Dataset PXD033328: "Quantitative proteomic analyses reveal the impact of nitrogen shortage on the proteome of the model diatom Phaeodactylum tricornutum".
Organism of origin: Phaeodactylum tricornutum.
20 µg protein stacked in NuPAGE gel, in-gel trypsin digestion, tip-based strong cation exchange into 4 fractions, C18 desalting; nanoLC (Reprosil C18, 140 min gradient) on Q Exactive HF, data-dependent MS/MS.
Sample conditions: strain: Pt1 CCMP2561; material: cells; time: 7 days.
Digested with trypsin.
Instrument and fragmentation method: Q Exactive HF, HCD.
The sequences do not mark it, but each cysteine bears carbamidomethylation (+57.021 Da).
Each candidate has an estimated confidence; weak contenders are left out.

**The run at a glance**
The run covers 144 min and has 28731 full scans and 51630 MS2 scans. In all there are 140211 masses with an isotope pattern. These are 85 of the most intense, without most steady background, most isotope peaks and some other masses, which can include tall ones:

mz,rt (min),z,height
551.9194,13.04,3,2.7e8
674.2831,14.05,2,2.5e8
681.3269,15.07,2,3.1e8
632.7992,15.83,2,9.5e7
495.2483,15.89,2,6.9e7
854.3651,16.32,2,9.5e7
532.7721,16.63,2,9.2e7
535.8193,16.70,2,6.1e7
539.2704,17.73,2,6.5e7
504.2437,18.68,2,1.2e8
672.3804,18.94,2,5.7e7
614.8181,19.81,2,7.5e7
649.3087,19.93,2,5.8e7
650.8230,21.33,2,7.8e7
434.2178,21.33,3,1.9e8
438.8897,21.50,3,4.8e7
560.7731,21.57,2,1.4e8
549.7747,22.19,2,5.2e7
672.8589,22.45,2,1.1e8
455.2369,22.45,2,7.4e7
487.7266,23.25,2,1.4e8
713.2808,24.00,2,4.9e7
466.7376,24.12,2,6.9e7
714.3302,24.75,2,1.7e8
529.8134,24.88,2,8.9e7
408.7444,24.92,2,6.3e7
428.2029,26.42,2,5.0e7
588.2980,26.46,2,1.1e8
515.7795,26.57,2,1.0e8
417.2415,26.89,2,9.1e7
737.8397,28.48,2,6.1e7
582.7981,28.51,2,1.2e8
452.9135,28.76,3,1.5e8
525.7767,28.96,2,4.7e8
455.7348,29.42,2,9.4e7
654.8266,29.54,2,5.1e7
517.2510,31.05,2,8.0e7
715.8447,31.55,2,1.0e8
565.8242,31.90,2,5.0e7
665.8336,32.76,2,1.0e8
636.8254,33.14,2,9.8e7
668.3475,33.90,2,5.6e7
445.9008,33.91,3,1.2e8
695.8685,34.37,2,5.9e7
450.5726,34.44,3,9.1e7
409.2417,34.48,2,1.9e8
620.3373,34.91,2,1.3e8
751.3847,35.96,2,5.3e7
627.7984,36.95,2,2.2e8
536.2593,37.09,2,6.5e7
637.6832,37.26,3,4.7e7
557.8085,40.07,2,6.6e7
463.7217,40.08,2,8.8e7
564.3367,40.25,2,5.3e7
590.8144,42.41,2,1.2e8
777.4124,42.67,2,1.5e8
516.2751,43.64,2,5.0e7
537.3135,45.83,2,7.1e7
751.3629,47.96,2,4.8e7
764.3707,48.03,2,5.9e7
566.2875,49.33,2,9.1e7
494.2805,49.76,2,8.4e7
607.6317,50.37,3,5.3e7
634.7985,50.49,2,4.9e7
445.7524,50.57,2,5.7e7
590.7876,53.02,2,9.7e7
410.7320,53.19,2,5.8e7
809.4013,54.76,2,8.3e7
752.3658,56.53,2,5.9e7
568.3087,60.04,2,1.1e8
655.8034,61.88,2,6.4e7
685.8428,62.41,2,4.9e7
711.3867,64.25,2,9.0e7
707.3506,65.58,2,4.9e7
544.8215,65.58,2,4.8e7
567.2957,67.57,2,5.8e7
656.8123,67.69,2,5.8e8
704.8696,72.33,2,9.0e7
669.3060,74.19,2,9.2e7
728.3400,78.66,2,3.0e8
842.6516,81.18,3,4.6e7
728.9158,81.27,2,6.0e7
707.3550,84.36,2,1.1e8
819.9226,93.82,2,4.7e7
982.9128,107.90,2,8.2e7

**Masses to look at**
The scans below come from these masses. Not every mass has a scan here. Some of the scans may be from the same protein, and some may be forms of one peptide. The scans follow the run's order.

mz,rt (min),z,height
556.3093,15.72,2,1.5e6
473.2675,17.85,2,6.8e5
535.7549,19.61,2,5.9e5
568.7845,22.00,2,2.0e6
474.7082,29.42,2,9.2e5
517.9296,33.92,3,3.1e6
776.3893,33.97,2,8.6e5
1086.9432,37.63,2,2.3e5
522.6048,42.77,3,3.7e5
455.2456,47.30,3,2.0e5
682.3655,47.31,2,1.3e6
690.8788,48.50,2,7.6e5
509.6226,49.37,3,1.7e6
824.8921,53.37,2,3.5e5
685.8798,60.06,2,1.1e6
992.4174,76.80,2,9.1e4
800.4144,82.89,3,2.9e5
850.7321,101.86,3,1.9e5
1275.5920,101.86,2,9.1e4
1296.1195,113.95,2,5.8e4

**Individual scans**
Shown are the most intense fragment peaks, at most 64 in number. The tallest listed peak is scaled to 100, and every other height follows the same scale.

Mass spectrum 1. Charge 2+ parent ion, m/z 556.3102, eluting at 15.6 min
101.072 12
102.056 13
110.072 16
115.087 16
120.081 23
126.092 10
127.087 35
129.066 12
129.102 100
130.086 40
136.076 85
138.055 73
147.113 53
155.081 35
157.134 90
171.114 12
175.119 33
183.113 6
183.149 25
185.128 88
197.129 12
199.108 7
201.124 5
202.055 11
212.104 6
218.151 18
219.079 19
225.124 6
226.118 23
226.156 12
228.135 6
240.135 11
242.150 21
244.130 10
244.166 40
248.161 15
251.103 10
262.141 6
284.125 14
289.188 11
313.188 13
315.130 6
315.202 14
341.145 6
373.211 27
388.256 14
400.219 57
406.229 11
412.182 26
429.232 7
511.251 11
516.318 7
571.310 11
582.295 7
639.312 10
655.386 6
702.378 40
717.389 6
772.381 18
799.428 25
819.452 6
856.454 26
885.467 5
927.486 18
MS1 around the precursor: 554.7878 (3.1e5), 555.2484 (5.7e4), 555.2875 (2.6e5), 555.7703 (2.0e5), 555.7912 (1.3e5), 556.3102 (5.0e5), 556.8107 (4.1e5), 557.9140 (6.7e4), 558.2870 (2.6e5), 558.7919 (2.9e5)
Plausible peptides:
- LAAGPGEQVAAK [99%]
Source protein: SGF29 C-terminal domain-containing protein (PHATRDRAFT_47951, B7G5H0)
Ion assignments:
101.072 immonium Q
102.056 immonium E
129.102 y1-H2O
130.086 y1-NH3
147.113 y1
157.134 a2
185.128 b2
201.124 y2-NH3
212.104 int GPG
218.151 y2
226.118 int AGP
242.150 int VAA
284.125 int PGE
289.188 y3
313.188 b4
315.130 int GEQ
341.145 int GPGE
388.256 y4
400.219 y8 2+
412.182 int PGEQ
511.251 int PGEQV
516.318 y5
702.378 y7
799.428 y8
856.454 y9
927.486 y10

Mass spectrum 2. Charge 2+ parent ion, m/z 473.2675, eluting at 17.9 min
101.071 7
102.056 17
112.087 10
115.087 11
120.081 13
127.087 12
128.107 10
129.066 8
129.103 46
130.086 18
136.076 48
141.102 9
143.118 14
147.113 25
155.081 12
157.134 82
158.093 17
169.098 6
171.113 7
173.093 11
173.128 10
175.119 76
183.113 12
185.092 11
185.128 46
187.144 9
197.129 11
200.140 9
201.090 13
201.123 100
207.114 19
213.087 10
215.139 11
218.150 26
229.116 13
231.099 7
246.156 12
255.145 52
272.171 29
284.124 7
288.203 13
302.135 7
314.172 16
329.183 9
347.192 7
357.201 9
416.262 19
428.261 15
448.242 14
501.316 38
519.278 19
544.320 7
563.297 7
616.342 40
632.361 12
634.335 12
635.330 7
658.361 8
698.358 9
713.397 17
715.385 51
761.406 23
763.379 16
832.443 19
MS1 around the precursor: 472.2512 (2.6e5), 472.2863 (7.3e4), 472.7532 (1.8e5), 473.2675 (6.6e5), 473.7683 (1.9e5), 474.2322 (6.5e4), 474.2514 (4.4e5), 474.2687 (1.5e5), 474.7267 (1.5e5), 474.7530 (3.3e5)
Plausible peptides:
- IAEIATEAK [99%]
Source protein: Protein fucoxanthin chlorophyll a/c protein (Lhcf16, B7FV42)
Ion assignments:
102.056 immonium E
129.103 y1-H2O
130.086 y1-NH3
147.113 y1
157.134 a2
185.128 b2
200.140 y2-H2O
201.123 y2-NH3
218.150 y2
284.124 int ATE-H2O
302.135 int ATE
314.172 b3
329.183 y3-H2O
347.192 y3
448.242 y4
519.278 y5
632.361 y6
761.406 y7
832.443 y8

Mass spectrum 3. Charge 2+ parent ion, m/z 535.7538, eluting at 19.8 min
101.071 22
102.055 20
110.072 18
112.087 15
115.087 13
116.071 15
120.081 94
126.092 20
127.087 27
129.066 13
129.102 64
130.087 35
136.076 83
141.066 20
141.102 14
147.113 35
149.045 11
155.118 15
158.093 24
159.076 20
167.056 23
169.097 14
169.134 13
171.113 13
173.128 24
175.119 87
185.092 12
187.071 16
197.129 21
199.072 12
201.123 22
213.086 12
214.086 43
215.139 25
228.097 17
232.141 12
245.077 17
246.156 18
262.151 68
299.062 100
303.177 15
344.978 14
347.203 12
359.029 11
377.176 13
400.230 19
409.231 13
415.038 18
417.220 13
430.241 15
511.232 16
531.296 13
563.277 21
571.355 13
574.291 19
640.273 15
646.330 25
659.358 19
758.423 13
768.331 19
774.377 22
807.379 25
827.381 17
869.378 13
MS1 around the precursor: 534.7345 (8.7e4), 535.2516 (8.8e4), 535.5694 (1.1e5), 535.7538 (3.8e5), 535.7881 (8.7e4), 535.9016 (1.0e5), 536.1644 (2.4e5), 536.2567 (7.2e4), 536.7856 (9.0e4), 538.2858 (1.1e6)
Plausible peptides:
- LSTGAEGCFK selected as M+1 [80%]
- something unlisted [20%]
Source protein: SGF29 C-terminal domain-containing protein (PHATRDRAFT_47951, B7G5H0), if the peptide is right
Ion assignments:
102.055 immonium E
120.081 immonium F
129.102 y1-H2O
130.087 y1-NH3
147.113 y1
173.128 a2
201.123 b2
511.232 y4
640.273 y5
768.331 y7
869.378 y8

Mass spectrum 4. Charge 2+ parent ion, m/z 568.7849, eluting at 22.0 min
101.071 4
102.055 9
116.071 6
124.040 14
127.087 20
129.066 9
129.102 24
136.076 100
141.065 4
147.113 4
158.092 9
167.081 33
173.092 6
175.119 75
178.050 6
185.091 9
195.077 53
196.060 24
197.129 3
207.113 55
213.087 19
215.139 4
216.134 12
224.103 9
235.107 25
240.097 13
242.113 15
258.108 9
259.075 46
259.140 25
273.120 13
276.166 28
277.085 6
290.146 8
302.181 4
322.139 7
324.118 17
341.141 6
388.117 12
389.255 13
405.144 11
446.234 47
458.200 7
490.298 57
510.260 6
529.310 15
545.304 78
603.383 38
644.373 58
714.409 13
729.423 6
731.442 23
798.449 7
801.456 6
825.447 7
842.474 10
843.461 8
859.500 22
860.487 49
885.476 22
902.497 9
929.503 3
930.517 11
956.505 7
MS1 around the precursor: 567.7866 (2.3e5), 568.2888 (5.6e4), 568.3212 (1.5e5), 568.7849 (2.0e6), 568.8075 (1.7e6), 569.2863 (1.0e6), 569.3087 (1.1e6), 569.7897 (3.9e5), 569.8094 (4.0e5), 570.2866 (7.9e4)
Plausible peptides:
- EM[+15.9949]EQITITR [99%]
Source protein: Haloacid dehalogenase-like hydrolase (PHATRDRAFT_47922, B7G5D1)
Ion assignments:
101.071 immonium Q
102.055 a1
158.092 y1-NH3
175.119 y1
213.087 b2-CH4SO
259.075 b2-H2O
259.140 y2-NH3
276.166 y2
277.085 b2
388.117 b3-H2O
389.255 y3
405.144 int M[+15.9949]EQ
490.298 y4
603.383 y5
714.409 y6-NH3
731.442 y6
842.474 y7-H2O
843.461 y7-NH3
860.487 y7

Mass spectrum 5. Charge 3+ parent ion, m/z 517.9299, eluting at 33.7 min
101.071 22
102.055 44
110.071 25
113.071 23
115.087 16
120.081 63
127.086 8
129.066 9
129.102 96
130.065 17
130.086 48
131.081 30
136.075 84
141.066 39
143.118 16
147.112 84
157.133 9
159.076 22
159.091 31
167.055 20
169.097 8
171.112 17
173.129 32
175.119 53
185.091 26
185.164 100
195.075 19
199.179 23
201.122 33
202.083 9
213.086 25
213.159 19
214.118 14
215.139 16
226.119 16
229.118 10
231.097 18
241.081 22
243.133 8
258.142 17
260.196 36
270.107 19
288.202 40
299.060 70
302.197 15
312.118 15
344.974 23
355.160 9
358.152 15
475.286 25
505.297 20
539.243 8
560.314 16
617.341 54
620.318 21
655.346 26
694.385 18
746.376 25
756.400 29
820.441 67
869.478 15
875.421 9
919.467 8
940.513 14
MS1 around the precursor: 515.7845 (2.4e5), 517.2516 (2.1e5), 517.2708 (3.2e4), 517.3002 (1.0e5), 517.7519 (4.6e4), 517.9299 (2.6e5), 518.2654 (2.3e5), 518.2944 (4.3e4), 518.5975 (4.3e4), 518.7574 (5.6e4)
Plausible peptides:
- DPQEAAALTHTELR [99%]
Source protein: Haloacid dehalogenase-like hydrolase (PHATRDRAFT_47922, B7G5D1)
Ion assignments:
101.071 immonium Q
102.055 immonium E
110.071 immonium H
175.119 y1
185.091 a2
195.075 b2-H2O
213.086 b2
288.202 y2
655.346 y5
756.400 y6
869.478 y7
940.513 y8

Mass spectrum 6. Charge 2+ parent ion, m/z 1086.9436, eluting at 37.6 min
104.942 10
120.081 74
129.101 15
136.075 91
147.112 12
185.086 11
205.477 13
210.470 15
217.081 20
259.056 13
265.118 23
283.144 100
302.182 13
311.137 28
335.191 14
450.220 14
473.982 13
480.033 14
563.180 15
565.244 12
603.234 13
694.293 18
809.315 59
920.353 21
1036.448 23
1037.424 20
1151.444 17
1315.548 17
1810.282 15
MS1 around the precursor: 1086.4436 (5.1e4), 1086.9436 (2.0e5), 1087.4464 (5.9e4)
Plausible peptides:
- FYTDTETYDVQDEDDTSK selected as M+1 [90%]
Source protein: SGF29 C-terminal domain-containing protein (PHATRDRAFT_47951, B7G5H0)
Ion assignments:
120.081 immonium F
129.101 y1-H2O
136.075 immonium Y
147.112 y1
217.081 int TD
265.118 int YT
283.144 a2
311.137 b2
335.191 y3
450.220 y4
565.244 y5
694.293 y6
809.315 y7
920.353 y8-NH3
1036.448 y9

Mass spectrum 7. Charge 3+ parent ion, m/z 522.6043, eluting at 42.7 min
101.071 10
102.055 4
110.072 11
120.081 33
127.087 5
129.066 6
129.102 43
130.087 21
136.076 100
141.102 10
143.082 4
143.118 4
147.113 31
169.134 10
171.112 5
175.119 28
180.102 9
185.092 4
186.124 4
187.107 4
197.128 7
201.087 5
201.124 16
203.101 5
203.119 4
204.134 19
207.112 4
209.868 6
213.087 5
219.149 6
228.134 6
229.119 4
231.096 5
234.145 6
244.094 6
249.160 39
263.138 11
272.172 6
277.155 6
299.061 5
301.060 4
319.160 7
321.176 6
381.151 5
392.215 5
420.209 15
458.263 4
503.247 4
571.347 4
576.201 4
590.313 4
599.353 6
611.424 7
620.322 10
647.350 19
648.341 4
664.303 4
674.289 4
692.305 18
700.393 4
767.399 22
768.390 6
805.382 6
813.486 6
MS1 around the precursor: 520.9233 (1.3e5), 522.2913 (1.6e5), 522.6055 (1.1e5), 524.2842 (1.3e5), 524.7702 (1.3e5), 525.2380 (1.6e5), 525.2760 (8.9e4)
Plausible peptides:
- QDHPDVIIGAVTDGK selected as M+1 [99%]
Source protein: Haloacid dehalogenase-like hydrolase (PHATRDRAFT_47922, B7G5D1)
Ion assignments:
101.071 a1
110.072 immonium H
129.102 y1-H2O
130.087 y1-NH3
147.113 y1
186.124 y2-H2O
187.107 y2-NH3
204.134 y2
228.134 int GAV
244.094 b2
319.160 y3
381.151 b3
420.209 y4
576.201 b5-NH3
590.313 y6
664.303 a6
674.289 b6-H2O
692.305 b6
805.382 b7

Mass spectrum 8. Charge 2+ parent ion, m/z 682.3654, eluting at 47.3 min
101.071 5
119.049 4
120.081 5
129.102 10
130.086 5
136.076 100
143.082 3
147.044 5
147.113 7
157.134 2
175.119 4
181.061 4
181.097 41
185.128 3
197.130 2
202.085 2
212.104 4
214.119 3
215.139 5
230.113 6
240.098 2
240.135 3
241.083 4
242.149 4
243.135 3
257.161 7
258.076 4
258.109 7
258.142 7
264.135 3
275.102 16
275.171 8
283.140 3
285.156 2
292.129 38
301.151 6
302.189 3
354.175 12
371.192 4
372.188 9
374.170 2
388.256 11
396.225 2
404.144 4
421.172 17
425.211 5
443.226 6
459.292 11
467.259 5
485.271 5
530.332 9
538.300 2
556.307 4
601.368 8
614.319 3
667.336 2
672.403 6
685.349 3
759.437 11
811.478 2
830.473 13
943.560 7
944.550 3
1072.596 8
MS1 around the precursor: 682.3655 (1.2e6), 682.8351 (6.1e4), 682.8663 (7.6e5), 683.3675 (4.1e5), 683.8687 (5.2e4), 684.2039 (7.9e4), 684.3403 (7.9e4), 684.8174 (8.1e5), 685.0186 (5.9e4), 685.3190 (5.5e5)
Plausible peptides:
- YQELASAAAALQK [99%]
Source protein: Haloacid dehalogenase-like hydrolase (PHATRDRAFT_47922, B7G5D1)
Ion assignments:
101.071 immonium Q
129.102 y1-H2O
130.086 y1-NH3
136.076 immonium Y
143.082 int AA
147.113 y1
157.134 int LA-CO
185.128 int LA
212.104 int ASA-H2O
214.119 int AAA
215.139 int EL-CO
230.113 int ASA
240.098 int QE-H2O
242.149 int LQ
243.135 int EL
257.161 y2-H2O
258.109 int QE
258.142 y2-NH3
264.135 a2
275.102 b2-NH3
275.171 y2
285.156 int AAAA
292.129 b2
301.151 int ASAA
371.192 int QEL
388.256 y3
404.144 b3-NH3
421.172 b3
459.292 y4
530.332 y5
601.368 y6
672.403 y7
759.437 y8
830.473 y9
943.560 y10
1072.596 y11

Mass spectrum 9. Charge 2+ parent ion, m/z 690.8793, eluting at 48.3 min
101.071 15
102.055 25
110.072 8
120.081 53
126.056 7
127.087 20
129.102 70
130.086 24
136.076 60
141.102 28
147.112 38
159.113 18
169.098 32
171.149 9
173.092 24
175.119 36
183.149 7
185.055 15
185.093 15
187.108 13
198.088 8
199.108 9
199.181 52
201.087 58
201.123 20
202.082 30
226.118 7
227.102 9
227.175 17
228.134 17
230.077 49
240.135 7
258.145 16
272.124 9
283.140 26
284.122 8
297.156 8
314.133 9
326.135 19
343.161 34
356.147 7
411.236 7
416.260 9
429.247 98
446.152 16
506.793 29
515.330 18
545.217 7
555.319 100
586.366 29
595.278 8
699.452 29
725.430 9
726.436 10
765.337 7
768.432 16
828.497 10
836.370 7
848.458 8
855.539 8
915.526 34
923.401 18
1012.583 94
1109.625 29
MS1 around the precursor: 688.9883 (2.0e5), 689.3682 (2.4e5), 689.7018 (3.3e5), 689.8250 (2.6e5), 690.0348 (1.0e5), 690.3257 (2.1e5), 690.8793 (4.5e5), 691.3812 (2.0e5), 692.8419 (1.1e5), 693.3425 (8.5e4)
Plausible peptides:
- AEAPPSELAVAVAR [99%]
Source protein: SGF29 C-terminal domain-containing protein (PHATRDRAFT_47951, B7G5H0)
Ion assignments:
102.055 immonium E
173.092 a2
175.119 y1
201.087 b2
272.124 b3
314.133 int PSE
416.260 y4
506.793 y10 2+
515.330 y5
555.319 y11 2+
586.366 y6
699.452 y7
828.497 y8
915.526 y9
1012.583 y10
1109.625 y11
Likely also present: NDLLSACQGSWK/2 at m/z 689.83, with y1 147.112, b2 230.077, b3 343.161, y6 765.337, y7 836.370, y8 923.401

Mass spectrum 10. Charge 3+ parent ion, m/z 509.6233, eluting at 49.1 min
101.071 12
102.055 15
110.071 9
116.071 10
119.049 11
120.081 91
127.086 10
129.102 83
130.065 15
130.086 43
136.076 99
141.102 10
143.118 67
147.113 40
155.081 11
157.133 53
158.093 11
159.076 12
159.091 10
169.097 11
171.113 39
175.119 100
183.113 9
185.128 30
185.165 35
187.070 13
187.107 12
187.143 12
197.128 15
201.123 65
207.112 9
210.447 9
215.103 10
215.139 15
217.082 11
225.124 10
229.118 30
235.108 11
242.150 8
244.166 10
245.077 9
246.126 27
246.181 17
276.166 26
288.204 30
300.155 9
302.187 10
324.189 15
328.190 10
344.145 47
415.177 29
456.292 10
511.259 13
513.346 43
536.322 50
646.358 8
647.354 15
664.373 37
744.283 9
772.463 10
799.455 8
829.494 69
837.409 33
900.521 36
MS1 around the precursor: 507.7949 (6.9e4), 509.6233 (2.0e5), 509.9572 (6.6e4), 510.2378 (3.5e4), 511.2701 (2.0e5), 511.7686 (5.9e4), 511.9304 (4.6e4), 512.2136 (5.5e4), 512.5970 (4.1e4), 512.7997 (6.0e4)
Plausible peptides:
- VALDDLAGSTAPLKR [90%]
Source protein: Protein fucoxanthin chlorophyll a/c protein (Lhcf16, B7FV42)
Ion assignments:
143.118 a2
158.093 y1-NH3
171.113 b2
175.119 y1
242.150 int LAG
300.155 int ALD
344.145 int LDD
513.346 y4
772.463 y7
829.494 y8
900.521 y9

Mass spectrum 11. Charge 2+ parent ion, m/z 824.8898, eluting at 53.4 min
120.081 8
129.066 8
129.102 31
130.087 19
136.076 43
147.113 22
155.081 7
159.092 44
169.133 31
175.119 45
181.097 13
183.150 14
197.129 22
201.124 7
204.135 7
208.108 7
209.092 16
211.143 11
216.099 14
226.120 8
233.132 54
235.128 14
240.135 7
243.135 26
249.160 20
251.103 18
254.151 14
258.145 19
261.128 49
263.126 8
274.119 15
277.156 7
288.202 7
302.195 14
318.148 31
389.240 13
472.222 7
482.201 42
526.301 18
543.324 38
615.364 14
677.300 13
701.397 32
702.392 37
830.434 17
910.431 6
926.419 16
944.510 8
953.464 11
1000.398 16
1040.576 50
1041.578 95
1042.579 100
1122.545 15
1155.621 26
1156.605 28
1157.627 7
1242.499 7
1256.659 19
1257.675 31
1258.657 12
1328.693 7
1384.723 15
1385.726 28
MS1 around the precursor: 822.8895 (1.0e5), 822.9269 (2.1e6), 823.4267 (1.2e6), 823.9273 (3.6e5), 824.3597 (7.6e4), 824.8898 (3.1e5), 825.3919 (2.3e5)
Plausible peptides:
- QPDWSTTSDIELEK [75%]
- something unlisted [25%]
Source protein: Haloacid dehalogenase-like hydrolase (PHATRDRAFT_47922, B7G5D1), if the peptide is right
Ion assignments:
129.102 y1-H2O
130.087 y1-NH3
147.113 y1
159.092 immonium W
208.108 b2-H2O
209.092 b2-NH3
226.120 b2
258.145 y2-H2O
389.240 y3
1000.398 b9-H2O
1122.545 y10

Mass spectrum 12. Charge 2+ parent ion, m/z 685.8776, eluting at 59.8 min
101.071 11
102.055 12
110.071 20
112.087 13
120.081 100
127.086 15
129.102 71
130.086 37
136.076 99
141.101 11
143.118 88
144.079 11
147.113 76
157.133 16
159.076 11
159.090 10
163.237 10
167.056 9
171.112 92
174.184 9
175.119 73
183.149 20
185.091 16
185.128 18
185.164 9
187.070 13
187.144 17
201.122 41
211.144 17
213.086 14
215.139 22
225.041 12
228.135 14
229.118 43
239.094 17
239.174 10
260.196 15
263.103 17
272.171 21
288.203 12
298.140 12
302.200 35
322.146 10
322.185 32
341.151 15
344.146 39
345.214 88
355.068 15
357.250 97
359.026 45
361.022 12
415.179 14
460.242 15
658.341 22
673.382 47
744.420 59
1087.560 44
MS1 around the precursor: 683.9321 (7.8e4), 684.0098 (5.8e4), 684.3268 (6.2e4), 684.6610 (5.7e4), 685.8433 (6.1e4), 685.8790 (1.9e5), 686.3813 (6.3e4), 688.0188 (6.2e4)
Relative to scan 10, this peptide measures about 156.11 Da lighter. Recurring here: scan 10's b2. Shifted by that mass: scan 10's y8 to 673.382 (y7 here), y9 to 744.420 (y8 here).
Plausible peptides:
- VALDDLAGSTAPLK [99%]
Source protein: Protein fucoxanthin chlorophyll a/c protein (Lhcf16, B7FV42)
Ion assignments:
129.102 y1-H2O
130.086 y1-NH3
143.118 a2
147.113 y1
171.112 b2
260.196 y2
344.146 int LDD
357.250 y3
415.179 int ALDD
673.382 y7
744.420 y8
1087.560 y11

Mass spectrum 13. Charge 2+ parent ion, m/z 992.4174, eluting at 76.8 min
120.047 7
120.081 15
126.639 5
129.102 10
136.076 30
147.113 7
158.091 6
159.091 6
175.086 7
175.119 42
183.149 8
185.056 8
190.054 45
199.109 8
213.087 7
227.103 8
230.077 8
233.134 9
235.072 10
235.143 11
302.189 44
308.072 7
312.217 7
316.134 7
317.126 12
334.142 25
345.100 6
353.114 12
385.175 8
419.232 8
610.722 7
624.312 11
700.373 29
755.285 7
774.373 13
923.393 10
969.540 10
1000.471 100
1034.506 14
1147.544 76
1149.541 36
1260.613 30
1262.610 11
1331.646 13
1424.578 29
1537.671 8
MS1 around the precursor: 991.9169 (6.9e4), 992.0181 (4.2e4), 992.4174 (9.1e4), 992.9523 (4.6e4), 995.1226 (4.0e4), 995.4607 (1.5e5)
Plausible peptides:
- DNDCM[+15.9949]AIFPETTSFYR selected as M+1 [99%]
Source protein: SGF29 C-terminal domain-containing protein (PHATRDRAFT_47951, B7G5H0)
Ion assignments:
120.081 immonium F
136.076 immonium Y
158.091 y1-NH3
175.119 y1
199.109 int PE-CO
227.103 int PE
230.077 b2
308.072 int CM[+15.9949]
345.100 b3
774.373 y6
1000.471 y8
1147.544 y9
1260.613 y10
1331.646 y11

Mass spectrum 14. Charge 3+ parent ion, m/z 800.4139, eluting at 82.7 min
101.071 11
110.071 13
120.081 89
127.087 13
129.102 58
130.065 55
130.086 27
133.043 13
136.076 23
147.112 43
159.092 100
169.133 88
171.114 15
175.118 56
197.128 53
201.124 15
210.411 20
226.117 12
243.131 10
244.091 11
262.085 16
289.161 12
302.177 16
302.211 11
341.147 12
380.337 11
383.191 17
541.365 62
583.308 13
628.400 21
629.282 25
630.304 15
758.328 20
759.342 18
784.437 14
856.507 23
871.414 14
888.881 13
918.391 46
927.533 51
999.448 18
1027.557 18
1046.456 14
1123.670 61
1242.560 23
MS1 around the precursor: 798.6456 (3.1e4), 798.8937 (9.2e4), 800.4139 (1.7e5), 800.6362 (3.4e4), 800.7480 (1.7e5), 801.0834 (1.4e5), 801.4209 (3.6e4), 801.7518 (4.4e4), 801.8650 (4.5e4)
Plausible peptides:
- KLQSCADDWATPVADLSPVVVK [90%]
Source protein: Haloacid dehalogenase-like hydrolase (PHATRDRAFT_47922, B7G5D1)
Ion assignments:
101.071 immonium Q
129.102 y1-H2O
130.086 y1-NH3
133.043 immonium C(cam)
147.112 y1
159.092 immonium W
383.191 int PVAD
541.365 y5
583.308 int PVADLS
628.400 y6
856.507 y8
918.391 b8
927.533 y9
1123.670 y11

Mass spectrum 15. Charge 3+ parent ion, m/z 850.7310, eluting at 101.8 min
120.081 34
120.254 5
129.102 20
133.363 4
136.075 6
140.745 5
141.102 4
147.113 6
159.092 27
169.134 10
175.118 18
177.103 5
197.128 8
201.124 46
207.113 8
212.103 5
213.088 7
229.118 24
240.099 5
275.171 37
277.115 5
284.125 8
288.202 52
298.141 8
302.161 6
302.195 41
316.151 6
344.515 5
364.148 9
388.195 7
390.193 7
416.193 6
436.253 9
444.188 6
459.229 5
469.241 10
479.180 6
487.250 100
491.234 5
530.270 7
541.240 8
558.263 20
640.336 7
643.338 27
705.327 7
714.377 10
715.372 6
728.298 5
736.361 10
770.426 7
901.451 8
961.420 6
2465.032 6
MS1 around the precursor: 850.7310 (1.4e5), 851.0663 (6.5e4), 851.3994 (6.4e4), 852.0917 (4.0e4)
Plausible peptides:
- DISFESLSGM[+15.9949]NPVEQWAGVPDAGK [90%]
Source protein: Protein fucoxanthin chlorophyll a/c protein (Lhcf16, B7FV42)
Ion assignments:
120.081 immonium F
129.102 y1-H2O
147.113 y1
159.092 immonium W
169.134 int PV-CO
197.128 int PV
201.124 a2
212.103 int NP
213.088 int PD
229.118 b2
275.171 y3
284.125 int PDA
298.141 b3-H2O
316.151 b3
364.148 int SFE
390.193 y4
444.188 int EQW
469.241 y5-H2O
487.250 y5
643.338 y7
714.377 y8

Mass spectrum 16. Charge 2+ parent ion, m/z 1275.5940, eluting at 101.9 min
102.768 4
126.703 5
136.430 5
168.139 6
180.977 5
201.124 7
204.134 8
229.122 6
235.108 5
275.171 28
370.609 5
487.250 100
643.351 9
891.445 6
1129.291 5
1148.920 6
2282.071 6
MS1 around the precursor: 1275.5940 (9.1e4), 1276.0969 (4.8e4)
Same neutral mass as scan 15, in a different charge state and at about the same time. Shared peaks include that scan's b2, y3 and y5.
Plausible peptides:
- DISFESLSGM[+15.9949]NPVEQWAGVPDAGK [60%]
- something unlisted [40%]
Source protein: Protein fucoxanthin chlorophyll a/c protein (Lhcf16, B7FV42), if the peptide is right
Ion assignments:
201.124 a2
204.134 y2
229.122 b2
235.108 int SF
275.171 y3
487.250 y5

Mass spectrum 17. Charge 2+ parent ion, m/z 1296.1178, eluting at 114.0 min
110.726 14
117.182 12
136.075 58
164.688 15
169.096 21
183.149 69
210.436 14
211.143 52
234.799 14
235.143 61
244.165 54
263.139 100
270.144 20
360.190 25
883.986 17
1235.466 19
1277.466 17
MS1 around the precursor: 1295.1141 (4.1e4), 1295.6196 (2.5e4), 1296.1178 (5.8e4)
Plausible peptides:
- YVIPIPATYFYDEDDDVDLTPK selected as M+2 [55%]
- something unlisted [45%]
Source protein: SGF29 C-terminal domain-containing protein (PHATRDRAFT_47951, B7G5H0), if the peptide is right
Ion assignments:
136.075 immonium Y
169.096 int PA
183.149 int IP-CO
211.143 int IP
235.143 a2
244.165 y2
263.139 b2
270.144 int PAT

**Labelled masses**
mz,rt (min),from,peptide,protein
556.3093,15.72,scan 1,LAAGPGEQVAAK,SGF29 C-terminal domain-containing protein (B7G5H0)
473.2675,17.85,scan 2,IAEIATEAK,Lhcf16
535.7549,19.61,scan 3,LSTGAEGCFK selected as M+1 (uncertain),"SGF29 C-terminal domain-containing protein (B7G5H0), if the peptide is right"
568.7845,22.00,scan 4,EM[+15.9949]EQITITR,Haloacid dehalogenase-like hydrolase (B7G5D1)
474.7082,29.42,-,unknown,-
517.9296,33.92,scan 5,DPQEAAALTHTELR,Haloacid dehalogenase-like hydrolase (B7G5D1)
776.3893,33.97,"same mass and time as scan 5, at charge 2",DPQEAAALTHTELR,Haloacid dehalogenase-like hydrolase (B7G5D1)
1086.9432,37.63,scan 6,FYTDTETYDVQDEDDTSK selected as M+1,SGF29 C-terminal domain-containing protein (B7G5H0)
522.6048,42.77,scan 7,QDHPDVIIGAVTDGK selected as M+1,Haloacid dehalogenase-like hydrolase (B7G5D1)
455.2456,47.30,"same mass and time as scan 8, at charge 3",YQELASAAAALQK,Haloacid dehalogenase-like hydrolase (B7G5D1)
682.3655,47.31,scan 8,YQELASAAAALQK,Haloacid dehalogenase-like hydrolase (B7G5D1)
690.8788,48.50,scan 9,AEAPPSELAVAVAR,SGF29 C-terminal domain-containing protein (B7G5H0)
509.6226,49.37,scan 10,VALDDLAGSTAPLKR,Lhcf16
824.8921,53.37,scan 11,QPDWSTTSDIELEK (uncertain),"Haloacid dehalogenase-like hydrolase (B7G5D1), if the peptide is right"
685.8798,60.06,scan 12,VALDDLAGSTAPLK,Lhcf16
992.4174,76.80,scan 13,DNDCM[+15.9949]AIFPETTSFYR selected as M+1,SGF29 C-terminal domain-containing protein (B7G5H0)
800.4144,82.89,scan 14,KLQSCADDWATPVADLSPVVVK,Haloacid dehalogenase-like hydrolase (B7G5D1)
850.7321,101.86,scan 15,DISFESLSGM[+15.9949]NPVEQWAGVPDAGK,Lhcf16
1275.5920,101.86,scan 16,DISFESLSGM[+15.9949]NPVEQWAGVPDAGK (uncertain),"Lhcf16, if the peptide is right"
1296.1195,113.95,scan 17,YVIPIPATYFYDEDDDVDLTPK selected as M+2 (uncertain),"SGF29 C-terminal domain-containing protein (B7G5H0), if the peptide is right"

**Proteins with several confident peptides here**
- Scans 1, 6, 9 and 13: 4 peptides of SGF29 C-terminal domain-containing protein (PHATRDRAFT_47951, B7G5H0). These scans cover residues 58-71, 124-135, 153-170 and 193-208 of its 274 residues. Scans 3 and 17 may belong here too.
- Scans 2, 10, 12 and 15: 4 peptides of Protein fucoxanthin chlorophyll a/c protein (Lhcf16, B7FV42). These scans cover residues 32-46, 98-121 and 130-138 of its 206 residues. Scan 16 may belong here too.
- Scans 4, 5, 7, 8 and 14: 5 peptides of Haloacid dehalogenase-like hydrolase (PHATRDRAFT_47922, B7G5D1). These scans cover residues 115-128, 135-165, 212-226 and 280-292 of its 394 residues. Scan 11 may belong here too.